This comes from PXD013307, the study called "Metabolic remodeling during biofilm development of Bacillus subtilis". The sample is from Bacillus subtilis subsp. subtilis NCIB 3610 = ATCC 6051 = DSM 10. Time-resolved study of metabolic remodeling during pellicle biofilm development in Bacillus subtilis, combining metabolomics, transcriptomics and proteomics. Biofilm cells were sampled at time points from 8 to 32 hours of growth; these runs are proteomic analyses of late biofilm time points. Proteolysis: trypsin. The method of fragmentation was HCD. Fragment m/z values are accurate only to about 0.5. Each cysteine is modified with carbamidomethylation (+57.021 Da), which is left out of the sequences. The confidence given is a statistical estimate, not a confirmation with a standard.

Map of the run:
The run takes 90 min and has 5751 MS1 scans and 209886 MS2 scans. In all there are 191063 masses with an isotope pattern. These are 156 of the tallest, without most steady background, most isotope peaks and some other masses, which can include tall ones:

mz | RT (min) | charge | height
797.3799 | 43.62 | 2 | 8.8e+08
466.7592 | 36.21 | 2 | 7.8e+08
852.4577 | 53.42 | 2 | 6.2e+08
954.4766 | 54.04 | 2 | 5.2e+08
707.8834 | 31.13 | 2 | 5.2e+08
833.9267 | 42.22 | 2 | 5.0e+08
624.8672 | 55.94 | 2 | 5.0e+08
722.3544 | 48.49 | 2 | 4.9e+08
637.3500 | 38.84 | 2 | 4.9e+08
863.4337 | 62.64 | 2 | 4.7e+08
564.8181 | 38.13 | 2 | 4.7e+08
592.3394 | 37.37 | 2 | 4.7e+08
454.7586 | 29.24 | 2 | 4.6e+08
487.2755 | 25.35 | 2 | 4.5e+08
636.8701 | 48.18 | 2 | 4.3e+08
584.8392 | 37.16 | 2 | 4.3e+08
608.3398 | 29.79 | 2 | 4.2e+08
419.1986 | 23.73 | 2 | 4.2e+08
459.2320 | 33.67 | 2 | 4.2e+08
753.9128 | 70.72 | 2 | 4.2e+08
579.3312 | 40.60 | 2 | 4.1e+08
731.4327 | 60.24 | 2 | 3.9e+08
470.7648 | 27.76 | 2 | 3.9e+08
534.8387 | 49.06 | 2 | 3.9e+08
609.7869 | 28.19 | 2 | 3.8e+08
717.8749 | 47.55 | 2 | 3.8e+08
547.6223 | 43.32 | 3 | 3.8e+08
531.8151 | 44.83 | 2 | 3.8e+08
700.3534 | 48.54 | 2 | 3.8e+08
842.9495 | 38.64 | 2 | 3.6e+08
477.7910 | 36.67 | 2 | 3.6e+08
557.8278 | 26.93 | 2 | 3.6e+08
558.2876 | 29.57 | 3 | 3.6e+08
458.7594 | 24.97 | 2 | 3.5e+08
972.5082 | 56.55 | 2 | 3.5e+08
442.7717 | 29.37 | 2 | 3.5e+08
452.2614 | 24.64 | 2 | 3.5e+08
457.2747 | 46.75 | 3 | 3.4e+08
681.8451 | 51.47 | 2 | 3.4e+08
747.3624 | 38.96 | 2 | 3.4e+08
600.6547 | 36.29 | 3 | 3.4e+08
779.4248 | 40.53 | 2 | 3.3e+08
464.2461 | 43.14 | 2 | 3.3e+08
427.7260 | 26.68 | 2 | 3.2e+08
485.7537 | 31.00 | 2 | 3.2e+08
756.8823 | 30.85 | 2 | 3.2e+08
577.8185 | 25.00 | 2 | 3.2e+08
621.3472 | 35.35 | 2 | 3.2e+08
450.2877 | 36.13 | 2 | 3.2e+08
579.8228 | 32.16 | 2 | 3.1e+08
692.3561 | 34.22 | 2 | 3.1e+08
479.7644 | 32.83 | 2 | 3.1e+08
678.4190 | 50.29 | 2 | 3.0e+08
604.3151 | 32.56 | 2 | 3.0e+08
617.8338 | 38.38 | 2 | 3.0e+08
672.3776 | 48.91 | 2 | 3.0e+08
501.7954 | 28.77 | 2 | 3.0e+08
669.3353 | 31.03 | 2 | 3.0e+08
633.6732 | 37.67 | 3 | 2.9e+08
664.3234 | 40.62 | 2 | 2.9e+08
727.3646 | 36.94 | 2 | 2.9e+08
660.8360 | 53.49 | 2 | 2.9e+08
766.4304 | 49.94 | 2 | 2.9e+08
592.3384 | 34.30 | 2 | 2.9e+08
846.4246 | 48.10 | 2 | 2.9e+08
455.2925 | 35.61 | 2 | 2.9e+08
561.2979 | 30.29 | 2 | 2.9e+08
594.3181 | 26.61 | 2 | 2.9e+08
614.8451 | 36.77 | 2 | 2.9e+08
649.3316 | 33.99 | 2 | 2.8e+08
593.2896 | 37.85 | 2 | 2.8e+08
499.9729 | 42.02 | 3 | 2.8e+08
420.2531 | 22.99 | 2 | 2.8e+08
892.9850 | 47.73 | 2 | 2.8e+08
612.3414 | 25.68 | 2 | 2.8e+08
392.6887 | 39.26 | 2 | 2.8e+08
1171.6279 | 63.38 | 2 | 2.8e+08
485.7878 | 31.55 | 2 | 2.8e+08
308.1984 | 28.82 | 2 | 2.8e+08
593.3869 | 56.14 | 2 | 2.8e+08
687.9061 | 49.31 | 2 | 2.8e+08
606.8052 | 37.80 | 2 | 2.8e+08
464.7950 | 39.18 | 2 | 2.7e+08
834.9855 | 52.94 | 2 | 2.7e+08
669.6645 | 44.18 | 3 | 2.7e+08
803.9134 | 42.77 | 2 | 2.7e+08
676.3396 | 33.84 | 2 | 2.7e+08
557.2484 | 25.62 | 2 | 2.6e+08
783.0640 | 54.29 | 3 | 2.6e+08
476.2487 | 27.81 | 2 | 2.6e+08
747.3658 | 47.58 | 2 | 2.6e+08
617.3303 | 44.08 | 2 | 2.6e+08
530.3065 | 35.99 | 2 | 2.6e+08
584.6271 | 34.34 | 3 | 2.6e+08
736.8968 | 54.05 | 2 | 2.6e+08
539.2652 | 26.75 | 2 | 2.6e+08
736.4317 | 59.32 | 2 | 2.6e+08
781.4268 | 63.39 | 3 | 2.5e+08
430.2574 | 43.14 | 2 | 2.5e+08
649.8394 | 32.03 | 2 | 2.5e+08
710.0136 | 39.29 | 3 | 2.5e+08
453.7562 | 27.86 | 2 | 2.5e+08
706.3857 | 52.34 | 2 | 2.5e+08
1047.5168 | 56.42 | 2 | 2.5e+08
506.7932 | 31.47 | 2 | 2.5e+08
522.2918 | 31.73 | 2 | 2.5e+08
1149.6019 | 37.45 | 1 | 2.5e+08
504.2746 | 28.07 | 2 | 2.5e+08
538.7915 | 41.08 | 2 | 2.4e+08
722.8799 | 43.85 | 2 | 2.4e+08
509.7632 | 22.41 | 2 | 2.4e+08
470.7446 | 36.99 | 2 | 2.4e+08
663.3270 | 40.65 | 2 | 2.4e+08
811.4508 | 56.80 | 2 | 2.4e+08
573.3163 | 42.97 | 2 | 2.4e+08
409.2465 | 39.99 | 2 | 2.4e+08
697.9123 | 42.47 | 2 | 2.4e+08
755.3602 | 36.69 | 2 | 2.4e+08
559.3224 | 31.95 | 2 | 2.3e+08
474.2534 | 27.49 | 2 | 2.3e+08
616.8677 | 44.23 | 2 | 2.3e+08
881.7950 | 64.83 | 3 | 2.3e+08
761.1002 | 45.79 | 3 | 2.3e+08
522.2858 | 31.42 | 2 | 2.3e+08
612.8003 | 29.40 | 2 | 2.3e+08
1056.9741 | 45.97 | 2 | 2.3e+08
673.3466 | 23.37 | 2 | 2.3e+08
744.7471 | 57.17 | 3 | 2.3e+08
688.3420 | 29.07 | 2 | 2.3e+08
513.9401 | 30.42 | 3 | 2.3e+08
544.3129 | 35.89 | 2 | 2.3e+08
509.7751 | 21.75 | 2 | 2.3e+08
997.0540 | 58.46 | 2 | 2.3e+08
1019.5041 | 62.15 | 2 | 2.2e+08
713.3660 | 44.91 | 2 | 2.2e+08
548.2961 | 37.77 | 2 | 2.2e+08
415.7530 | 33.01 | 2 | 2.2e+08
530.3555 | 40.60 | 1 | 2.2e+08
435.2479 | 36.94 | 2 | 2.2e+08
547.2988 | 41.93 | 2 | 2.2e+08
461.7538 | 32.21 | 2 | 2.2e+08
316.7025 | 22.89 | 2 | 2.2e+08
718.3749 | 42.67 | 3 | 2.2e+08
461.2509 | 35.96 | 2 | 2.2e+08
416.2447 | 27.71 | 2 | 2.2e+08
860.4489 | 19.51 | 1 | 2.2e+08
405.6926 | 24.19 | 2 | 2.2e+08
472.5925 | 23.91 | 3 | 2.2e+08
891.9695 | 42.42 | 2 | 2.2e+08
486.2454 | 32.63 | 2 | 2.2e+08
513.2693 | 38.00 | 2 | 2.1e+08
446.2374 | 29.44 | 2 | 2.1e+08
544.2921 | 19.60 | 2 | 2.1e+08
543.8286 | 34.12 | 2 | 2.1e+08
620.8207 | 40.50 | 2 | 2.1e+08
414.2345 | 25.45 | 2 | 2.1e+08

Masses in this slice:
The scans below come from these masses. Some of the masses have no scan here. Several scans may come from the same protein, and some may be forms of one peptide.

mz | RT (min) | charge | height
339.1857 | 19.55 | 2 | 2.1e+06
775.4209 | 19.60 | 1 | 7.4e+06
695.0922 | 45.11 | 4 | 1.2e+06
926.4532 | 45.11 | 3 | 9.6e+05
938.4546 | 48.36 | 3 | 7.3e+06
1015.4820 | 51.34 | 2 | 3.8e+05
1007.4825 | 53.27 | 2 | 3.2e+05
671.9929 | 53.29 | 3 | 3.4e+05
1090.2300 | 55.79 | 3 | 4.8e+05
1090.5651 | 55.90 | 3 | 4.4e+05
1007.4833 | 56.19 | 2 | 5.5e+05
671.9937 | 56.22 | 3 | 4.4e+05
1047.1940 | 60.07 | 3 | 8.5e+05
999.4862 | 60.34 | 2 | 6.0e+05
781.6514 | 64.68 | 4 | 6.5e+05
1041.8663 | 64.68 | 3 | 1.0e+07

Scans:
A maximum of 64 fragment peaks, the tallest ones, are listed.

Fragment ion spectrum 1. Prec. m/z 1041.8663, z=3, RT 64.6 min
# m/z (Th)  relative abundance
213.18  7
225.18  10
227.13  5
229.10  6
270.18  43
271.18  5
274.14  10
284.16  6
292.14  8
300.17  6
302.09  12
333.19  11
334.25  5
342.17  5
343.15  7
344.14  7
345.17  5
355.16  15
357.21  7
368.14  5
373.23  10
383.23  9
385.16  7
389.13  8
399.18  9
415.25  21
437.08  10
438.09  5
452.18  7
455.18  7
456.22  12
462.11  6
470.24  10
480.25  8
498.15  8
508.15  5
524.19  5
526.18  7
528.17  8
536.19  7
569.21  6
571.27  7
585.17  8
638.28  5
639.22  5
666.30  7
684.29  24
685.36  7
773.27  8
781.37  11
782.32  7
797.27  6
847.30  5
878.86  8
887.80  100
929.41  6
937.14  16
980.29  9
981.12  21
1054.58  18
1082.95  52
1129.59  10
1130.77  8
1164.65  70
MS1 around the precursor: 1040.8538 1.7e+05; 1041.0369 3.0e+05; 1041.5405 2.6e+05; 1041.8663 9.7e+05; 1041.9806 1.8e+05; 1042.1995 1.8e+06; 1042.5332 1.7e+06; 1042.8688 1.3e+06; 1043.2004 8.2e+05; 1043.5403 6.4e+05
Interpretation: VGLIDADIYGFSVPDMMGITVRPTIEGEK (0.99)
Peak labels: [(270.18, "b3"), (333.19, "y3"), (355.16, "a4"), (383.23, "b4"), (399.18, "b8++"), (462.11, "y4"), (470.24, "a5"), (480.25, "b5-H2O"), (498.15, "b5"), (569.21, "b6"), (666.30, "b7-H2O"), (684.29, "b7"), (685.36, "b7 isotope"), (781.37, "y14++"), (797.27, "b8"), (887.80, "y16++"), (929.41, "y8"), (937.14, "y17++"), (980.29, "y18++"), (1082.95, "y20++"), (1129.59, "y10"), (1130.77, "y10 isotope")]

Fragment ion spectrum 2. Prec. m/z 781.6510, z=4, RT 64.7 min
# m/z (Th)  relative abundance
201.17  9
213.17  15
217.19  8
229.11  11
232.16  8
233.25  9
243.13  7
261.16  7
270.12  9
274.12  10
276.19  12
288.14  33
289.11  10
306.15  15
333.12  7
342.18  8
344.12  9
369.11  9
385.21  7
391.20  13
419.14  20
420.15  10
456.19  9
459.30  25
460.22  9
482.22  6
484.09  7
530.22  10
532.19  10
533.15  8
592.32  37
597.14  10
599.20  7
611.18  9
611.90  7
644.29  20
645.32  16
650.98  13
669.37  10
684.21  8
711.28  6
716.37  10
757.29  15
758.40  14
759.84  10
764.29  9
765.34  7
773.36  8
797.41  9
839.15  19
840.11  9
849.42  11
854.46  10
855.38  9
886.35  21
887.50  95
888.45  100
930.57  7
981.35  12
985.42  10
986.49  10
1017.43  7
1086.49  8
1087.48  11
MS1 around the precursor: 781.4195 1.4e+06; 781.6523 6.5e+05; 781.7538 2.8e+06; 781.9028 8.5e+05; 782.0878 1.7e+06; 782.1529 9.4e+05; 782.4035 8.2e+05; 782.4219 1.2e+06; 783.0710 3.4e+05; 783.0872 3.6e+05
Same neutral mass as scan 1, at another charge and at about the same time. Recurring here: scan 1's b3, b7, b8, y3 and y16++.
Interpretation: VGLIDADIYGFSVPDMMGITVRPTIEGEK (0.90)
Peak labels: [(270.12, "b3"), (276.19, "y2"), (288.14, "y5++"), (333.12, "y3"), (592.32, "y16+++"), (684.21, "b7"), (773.36, "y7"), (797.41, "b8"), (839.15, "y15++"), (887.50, "y16++"), (1017.43, "b10")]

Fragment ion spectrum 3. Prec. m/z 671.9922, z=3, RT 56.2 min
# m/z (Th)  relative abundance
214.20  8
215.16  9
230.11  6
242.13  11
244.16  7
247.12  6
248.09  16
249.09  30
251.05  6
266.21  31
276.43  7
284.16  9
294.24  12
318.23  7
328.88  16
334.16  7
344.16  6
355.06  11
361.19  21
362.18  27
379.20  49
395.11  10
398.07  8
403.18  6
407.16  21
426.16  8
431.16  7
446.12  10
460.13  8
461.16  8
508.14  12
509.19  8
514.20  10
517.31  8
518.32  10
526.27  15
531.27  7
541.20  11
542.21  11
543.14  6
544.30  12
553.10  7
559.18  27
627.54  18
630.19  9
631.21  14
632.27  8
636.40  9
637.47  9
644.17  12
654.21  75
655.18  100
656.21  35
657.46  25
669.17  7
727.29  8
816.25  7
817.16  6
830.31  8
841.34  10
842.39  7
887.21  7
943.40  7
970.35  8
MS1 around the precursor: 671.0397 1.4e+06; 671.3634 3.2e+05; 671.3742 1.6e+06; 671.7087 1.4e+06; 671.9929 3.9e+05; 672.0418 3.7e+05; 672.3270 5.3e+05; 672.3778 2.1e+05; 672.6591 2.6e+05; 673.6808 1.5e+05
Interpretation: VM(+15.99)SMGFFVEENAPVVWR (0.85); else VMSM(+15.99)GFFVEENAPVVWR (0.10)
Same sequence; the site is what is uncertain.
Peak labels (best match): [(247.12, "b2"), (328.88, "y5++"), (334.16, "b3"), (361.19, "y2"), (460.13, "y3"), (541.20, "y4-H2O or y9-H2O++"), (542.21, "y4-NH3"), (559.18, "y4"), (644.17, "b11++"), (669.17, "b6"), (727.29, "y6"), (816.25, "b7"), (841.34, "y7"), (970.35, "y8")]

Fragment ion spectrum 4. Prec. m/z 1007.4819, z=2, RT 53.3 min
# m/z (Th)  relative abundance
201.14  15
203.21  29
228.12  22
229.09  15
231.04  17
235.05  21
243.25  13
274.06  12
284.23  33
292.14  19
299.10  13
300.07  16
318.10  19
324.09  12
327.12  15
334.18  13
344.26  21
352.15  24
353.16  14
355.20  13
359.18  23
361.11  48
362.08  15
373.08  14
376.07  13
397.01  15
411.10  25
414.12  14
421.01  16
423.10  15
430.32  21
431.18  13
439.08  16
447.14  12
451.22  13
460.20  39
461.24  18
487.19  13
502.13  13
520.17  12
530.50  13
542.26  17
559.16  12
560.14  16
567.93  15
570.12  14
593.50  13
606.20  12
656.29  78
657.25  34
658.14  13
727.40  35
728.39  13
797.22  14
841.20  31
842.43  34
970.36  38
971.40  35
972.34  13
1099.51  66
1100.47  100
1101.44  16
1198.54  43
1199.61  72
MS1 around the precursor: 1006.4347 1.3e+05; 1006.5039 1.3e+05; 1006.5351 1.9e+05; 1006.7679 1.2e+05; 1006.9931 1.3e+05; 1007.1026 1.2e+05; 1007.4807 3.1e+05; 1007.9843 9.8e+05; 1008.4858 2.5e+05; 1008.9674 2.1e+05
Same neutral mass as scan 3, at another charge, but 3 min earlier. A modification may sit on another residue here, which would move the fragments between the two sites. The peaks in common include scan 3's y2, y3, y4, y6 and y8.
Interpretation: VMSM(+15.99)GFFVEENAPVVWR (0.98)
Peak labels: [(231.04, "b2"), (300.07, "b3-H2O"), (318.10, "b3"), (361.11, "y2"), (362.08, "y2 isotope"), (447.14, "b4-H2O"), (460.20, "y3"), (542.26, "y4-NH3"), (559.16, "y4"), (656.29, "y5"), (657.25, "y5 isotope"), (727.40, "y6"), (728.39, "y6 isotope"), (970.36, "y8"), (1099.51, "y9"), (1198.54, "y10")]

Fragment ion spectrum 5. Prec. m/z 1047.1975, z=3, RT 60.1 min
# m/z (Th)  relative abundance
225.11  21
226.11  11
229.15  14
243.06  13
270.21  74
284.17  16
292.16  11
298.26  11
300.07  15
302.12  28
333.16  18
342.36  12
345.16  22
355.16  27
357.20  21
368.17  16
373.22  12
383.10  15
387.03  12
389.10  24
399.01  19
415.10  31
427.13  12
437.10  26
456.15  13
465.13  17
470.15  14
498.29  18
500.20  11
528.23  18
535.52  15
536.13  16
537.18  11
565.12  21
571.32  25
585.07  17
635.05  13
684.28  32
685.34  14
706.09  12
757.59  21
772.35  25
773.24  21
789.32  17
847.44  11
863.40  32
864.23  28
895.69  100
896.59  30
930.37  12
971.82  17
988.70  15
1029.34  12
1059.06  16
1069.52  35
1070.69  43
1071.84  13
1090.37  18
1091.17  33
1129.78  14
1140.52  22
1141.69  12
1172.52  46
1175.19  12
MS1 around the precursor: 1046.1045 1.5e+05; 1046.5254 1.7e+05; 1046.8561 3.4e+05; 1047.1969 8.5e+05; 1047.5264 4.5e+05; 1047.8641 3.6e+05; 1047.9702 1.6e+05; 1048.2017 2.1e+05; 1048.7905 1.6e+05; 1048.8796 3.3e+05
Relative to scan 1, this peptide measures about 15.99 Da heavier. Recurring here: that scan's b3, b4, b5, b7 and y3. Moved by the same mass, divided by the ion's charge: scan 1's y14++ to 789.32, y16++ to 895.69, y18++ to 988.70.
Interpretation: VGLIDADIYGFSVPDMM(+15.99)GITVRPTIEGEK (0.65); else VGLIDADIYGFSVPDM(+15.99)MGITVRPTIEGEK (0.25)
Same sequence; the site is what is uncertain.
Peak labels (best match): [(270.21, "b3"), (333.16, "y3"), (383.10, "b4"), (498.29, "b5"), (565.12, "y15+++ or y10++"), (684.28, "b7"), (685.34, "b7 isotope"), (789.32, "y14++"), (895.69, "y16++"), (988.70, "y18++"), (1090.37, "y20++"), (1172.52, "y21++"), (1175.19, "b22-H2O++")]

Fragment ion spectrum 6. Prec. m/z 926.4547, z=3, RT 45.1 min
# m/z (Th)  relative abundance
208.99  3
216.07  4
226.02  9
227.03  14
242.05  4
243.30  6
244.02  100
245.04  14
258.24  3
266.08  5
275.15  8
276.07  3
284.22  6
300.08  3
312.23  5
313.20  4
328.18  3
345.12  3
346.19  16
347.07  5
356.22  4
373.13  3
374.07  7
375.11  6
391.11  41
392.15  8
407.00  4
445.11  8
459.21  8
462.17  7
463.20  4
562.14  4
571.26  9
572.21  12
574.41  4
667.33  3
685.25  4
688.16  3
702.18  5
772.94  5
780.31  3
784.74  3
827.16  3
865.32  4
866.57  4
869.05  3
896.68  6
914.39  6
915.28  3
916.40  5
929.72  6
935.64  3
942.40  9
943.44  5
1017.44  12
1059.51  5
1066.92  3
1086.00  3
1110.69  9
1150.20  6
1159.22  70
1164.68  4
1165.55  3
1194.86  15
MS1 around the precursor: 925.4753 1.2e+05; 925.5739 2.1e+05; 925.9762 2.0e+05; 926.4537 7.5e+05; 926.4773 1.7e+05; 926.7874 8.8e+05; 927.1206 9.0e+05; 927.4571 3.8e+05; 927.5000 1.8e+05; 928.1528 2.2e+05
Interpretation: DQFAPSVYDENHPIGEIYQDIAKK (0.99)
Peak labels: [(216.07, "a2"), (226.02, "b2-H2O"), (227.03, "b2-NH3"), (244.02, "b2"), (275.15, "y2"), (328.18, "y3-H2O"), (346.19, "y3"), (374.07, "b3-NH3"), (391.11, "b3"), (392.15, "b3 isotope"), (445.11, "b4-NH3"), (462.17, "b4"), (574.41, "y5"), (935.64, "y16++"), (1017.44, "y17++"), (1164.68, "y10"), (1165.55, "y10 isotope")]

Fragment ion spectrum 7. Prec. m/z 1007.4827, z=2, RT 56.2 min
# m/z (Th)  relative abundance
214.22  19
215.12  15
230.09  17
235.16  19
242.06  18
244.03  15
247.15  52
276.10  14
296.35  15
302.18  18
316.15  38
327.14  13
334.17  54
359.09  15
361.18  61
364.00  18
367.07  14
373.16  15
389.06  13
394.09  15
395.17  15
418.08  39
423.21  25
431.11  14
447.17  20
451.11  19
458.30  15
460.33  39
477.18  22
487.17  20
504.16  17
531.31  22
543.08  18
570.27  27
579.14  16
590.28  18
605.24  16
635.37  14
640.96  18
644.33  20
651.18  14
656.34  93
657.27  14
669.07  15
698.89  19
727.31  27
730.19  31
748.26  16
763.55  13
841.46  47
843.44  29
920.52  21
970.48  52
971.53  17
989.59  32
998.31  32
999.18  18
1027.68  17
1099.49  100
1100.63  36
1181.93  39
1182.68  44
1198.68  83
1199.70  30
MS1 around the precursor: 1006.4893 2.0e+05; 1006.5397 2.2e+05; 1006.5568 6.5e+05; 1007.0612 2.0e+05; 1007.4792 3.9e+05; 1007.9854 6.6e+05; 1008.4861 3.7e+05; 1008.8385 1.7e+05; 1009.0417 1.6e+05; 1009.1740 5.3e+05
Same precursor as scan 4, but 3 min later. A modification may sit on another residue here, which would move the fragments between the two sites. Recurring here: that scan's y2, y3, y5, y6, y8, y9 and y10.
Interpretation: VM(+15.99)SMGFFVEENAPVVWR (0.99)
Peak labels: [(247.15, "b2"), (316.15, "b3-H2O"), (334.17, "b3"), (361.18, "y2"), (447.17, "b4-H2O"), (460.33, "y3"), (504.16, "b5-H2O"), (651.18, "b6-H2O"), (656.34, "y5"), (657.27, "y5 isotope"), (727.31, "y6"), (841.46, "y7"), (970.48, "y8"), (971.53, "y8 isotope"), (998.31, "prec-H2O++"), (1099.49, "y9"), (1100.63, "y9 isotope"), (1198.68, "y10"), (1199.70, "y10 isotope")]

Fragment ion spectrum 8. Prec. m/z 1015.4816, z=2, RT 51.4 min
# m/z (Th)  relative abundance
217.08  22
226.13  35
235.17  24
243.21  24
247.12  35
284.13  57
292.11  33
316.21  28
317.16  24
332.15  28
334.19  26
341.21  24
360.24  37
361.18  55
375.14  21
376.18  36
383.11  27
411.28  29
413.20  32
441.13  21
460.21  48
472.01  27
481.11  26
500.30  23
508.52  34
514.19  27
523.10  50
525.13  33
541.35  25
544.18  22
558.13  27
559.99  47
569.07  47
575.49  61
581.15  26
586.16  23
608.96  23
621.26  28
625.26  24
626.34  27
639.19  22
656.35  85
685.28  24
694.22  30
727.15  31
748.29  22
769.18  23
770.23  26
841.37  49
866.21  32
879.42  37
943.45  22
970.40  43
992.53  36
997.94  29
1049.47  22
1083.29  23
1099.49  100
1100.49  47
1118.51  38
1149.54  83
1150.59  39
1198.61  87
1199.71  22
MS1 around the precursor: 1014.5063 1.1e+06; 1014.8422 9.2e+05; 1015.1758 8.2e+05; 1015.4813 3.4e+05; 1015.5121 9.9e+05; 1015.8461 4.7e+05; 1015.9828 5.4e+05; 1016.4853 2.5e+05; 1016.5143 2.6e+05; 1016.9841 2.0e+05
Against scan 3, the neutral mass is about 15.99 Da heavier. The peaks in common include that scan's b2, b3, y2, y3, y7 and y8. Moved by the same mass: scan 3's b6 to 685.28.
Interpretation: VM(+15.99)SM(+15.99)GFFVEENAPVVWR (0.99)
Peak labels: [(247.12, "b2"), (316.21, "b3-H2O"), (334.19, "b3"), (361.18, "y2"), (460.21, "y3"), (481.11, "b4"), (541.35, "y4-H2O or y9-H2O++"), (656.35, "y5"), (685.28, "b6"), (841.37, "y7"), (970.40, "y8"), (1099.49, "y9"), (1100.49, "y9 isotope"), (1198.61, "y10"), (1199.71, "y10 isotope")]

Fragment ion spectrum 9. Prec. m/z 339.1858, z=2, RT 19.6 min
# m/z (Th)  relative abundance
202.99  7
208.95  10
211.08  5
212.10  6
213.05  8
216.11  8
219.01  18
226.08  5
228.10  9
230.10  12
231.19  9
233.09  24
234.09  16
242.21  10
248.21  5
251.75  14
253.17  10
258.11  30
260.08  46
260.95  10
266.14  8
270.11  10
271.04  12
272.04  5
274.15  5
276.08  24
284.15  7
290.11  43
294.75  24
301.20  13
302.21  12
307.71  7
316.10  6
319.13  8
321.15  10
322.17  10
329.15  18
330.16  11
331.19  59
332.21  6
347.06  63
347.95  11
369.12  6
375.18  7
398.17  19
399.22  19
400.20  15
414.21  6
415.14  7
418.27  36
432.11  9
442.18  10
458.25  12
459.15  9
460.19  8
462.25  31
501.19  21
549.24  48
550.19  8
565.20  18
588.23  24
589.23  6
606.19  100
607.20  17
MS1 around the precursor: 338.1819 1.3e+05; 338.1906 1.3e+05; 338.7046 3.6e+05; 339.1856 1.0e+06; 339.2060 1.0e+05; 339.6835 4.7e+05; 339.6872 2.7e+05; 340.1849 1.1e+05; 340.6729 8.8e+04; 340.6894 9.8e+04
Interpretation: AGSMAIK (0.98)
Peak labels: [(216.11, "b3"), (260.08, "y2"), (331.19, "y3"), (347.06, "b4"), (418.27, "b5"), (462.25, "y4"), (549.24, "y5"), (550.19, "y5 isotope"), (588.23, "y6-H2O"), (606.19, "y6"), (607.20, "y6 isotope")]

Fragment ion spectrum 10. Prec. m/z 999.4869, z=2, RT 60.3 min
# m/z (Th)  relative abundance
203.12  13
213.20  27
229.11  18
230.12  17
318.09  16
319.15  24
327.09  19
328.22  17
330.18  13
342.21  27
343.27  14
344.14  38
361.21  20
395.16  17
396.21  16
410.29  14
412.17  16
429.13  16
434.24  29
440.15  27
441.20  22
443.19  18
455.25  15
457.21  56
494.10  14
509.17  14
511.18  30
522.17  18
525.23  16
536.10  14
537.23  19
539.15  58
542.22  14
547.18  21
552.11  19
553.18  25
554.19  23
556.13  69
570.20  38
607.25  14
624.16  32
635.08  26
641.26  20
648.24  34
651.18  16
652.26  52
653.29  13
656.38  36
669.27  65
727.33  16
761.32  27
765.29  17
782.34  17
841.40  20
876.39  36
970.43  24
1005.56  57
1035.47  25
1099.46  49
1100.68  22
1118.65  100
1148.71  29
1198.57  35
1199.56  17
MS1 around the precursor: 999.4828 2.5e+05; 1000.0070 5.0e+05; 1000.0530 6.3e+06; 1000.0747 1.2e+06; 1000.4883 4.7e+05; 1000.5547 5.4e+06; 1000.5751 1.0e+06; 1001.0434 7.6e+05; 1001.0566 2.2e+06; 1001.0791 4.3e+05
Compared with scan 4, this peptide measures about 15.99 Da lighter. Shared peaks include that scan's b3, y2, y5, y6, y8, y9 and y10.
Interpretation: VMSMGFFVEENAPVVWR (0.99)
Peak labels: [(203.12, "a2"), (213.20, "b2-H2O"), (318.09, "b3"), (361.21, "y2"), (443.19, "y3-NH3"), (542.22, "y4-NH3"), (656.38, "y5"), (727.33, "y6"), (782.34, "b7-H2O"), (841.40, "y7"), (970.43, "y8"), (1099.46, "y9"), (1198.57, "y10"), (1199.56, "y10 isotope")]

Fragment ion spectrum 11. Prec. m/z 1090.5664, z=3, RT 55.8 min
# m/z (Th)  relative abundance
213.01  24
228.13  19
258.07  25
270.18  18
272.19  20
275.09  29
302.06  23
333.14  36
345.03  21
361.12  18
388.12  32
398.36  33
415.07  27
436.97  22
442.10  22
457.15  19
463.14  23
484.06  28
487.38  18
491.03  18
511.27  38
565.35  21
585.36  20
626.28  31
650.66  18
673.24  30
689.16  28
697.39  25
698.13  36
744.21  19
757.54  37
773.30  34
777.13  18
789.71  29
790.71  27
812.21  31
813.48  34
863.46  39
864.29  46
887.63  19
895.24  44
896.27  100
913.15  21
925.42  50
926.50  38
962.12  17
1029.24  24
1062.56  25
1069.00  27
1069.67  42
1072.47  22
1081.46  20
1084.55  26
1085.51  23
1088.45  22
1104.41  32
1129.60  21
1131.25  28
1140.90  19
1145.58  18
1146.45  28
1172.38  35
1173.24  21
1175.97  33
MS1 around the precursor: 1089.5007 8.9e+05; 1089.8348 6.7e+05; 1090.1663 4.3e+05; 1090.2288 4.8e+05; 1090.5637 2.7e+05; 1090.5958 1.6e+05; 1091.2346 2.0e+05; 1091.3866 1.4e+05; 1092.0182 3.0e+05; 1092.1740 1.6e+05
Interpretation: KVGLIDADIYGFSVPDMM(+15.99)GITVRPTIEGEK isolated at M+2 (0.55); else KVGLIDADIYGFSVPDM(+15.99)MGITVRPTIEGEK isolated at M+2 (0.45)
Same sequence; the site is what is uncertain.
Peak labels (best match): [(228.13, "b2"), (258.07, "y2-H2O"), (333.14, "y3"), (463.14, "b9++"), (511.27, "b5"), (626.28, "b6"), (697.39, "b7"), (773.30, "y7"), (812.21, "b8"), (895.24, "y16++"), (925.42, "b9"), (926.50, "b9 isotope"), (1081.46, "y20-H2O++"), (1088.45, "b10"), (1129.60, "y10"), (1145.58, "b11"), (1172.38, "y21++")]

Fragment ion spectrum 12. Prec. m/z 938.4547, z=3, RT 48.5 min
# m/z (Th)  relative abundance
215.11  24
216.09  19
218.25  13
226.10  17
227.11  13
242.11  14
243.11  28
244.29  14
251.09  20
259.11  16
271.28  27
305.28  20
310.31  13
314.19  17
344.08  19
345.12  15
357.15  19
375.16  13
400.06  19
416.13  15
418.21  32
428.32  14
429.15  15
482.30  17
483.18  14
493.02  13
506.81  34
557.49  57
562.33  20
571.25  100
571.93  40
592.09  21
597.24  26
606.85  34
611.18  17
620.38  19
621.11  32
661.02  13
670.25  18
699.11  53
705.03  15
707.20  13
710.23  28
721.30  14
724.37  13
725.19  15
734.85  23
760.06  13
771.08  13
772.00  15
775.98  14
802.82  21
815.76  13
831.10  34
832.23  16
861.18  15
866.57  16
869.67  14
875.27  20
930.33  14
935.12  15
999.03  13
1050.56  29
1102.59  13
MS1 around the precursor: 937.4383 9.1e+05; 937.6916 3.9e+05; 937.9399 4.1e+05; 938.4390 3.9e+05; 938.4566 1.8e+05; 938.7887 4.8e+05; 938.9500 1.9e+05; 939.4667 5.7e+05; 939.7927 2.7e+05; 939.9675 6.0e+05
Interpretation: AGSMAIKTDHEVVGVIENMAYYESAK (0.99)
Peak labels: [(218.25, "y2"), (305.28, "y3"), (400.06, "b5-H2O"), (416.13, "y4-H2O or y7++"), (418.21, "b5"), (506.81, "b10++"), (571.25, "b11++"), (597.24, "y5"), (621.11, "b12++"), (670.25, "b13++"), (699.11, "b14++"), (831.10, "y7"), (832.23, "y7 isotope"), (869.67, "b17++"), (875.27, "b9")]

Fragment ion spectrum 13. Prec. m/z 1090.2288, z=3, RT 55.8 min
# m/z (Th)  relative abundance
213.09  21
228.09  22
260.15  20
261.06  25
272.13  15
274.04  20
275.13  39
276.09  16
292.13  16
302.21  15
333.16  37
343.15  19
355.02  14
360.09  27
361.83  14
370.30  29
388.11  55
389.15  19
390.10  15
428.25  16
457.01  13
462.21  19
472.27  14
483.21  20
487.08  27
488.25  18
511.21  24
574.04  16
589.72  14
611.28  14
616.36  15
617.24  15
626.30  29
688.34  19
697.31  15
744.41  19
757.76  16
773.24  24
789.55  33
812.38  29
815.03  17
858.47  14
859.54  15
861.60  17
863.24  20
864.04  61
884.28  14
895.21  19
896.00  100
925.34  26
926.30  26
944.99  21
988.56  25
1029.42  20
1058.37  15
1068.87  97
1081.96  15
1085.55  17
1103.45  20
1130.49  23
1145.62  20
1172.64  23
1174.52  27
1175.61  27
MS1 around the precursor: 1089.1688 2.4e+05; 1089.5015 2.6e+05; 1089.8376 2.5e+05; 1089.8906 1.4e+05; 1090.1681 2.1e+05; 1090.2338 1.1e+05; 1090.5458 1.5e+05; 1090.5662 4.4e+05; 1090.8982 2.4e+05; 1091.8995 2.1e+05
Interpretation: KVGLIDADIYGFSVPDMM(+15.99)GITVRPTIEGEK isolated at M+1 (0.55); else KVGLIDADIYGFSVPDM(+15.99)MGITVRPTIEGEK isolated at M+1 (0.45)
Same sequence; the site is what is uncertain.
Peak labels (best match): [(228.09, "b2"), (333.16, "y3"), (462.21, "y4"), (511.21, "b5"), (626.30, "b6"), (697.31, "b7"), (773.24, "y7"), (789.55, "y14++"), (812.38, "b8"), (925.34, "b9"), (944.99, "y17++"), (988.56, "y18++"), (1145.62, "b11")]

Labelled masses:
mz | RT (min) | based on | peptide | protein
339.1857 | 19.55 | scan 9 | AGSMAIK | salA
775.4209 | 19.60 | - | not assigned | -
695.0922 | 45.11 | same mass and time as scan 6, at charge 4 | DQFAPSVYDENHPIGEIYQDIAKK | salA
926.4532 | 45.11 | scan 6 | DQFAPSVYDENHPIGEIYQDIAKK | salA
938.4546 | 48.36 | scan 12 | AGSMAIKTDHEVVGVIENMAYYESAK | salA
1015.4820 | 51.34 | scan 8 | VM(+15.99)SM(+15.99)GFFVEENAPVVWR | salA
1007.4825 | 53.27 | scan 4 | VMSM(+15.99)GFFVEENAPVVWR | salA
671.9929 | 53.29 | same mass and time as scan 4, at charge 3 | VMSM(+15.99)GFFVEENAPVVWR | salA
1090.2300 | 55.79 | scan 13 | KVGLIDADIYGFSVPDMM(+15.99)GITVRPTIEGEK isolated at M+1 (site uncertain) | salA
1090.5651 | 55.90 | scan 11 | KVGLIDADIYGFSVPDMM(+15.99)GITVRPTIEGEK isolated at M+2 (site uncertain) | salA
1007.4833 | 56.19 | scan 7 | VM(+15.99)SMGFFVEENAPVVWR | salA
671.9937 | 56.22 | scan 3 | VM(+15.99)SMGFFVEENAPVVWR (site uncertain) | salA
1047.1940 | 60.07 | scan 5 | VGLIDADIYGFSVPDMM(+15.99)GITVRPTIEGEK (site uncertain) | salA
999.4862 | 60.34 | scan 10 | VMSMGFFVEENAPVVWR | salA
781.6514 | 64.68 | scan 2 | VGLIDADIYGFSVPDMMGITVRPTIEGEK | salA
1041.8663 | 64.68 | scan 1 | VGLIDADIYGFSVPDMMGITVRPTIEGEK | salA

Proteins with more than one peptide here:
- Scans 1, 2, 3, 4, 5, 6, 7, 8, 9, 10, 11, 12 and 13: 6 peptides of Iron-sulfur cluster carrier protein (salA, P50863). These scans cover residues 137-166, 177-193, 257-282 and 320-343 of its 352 residues.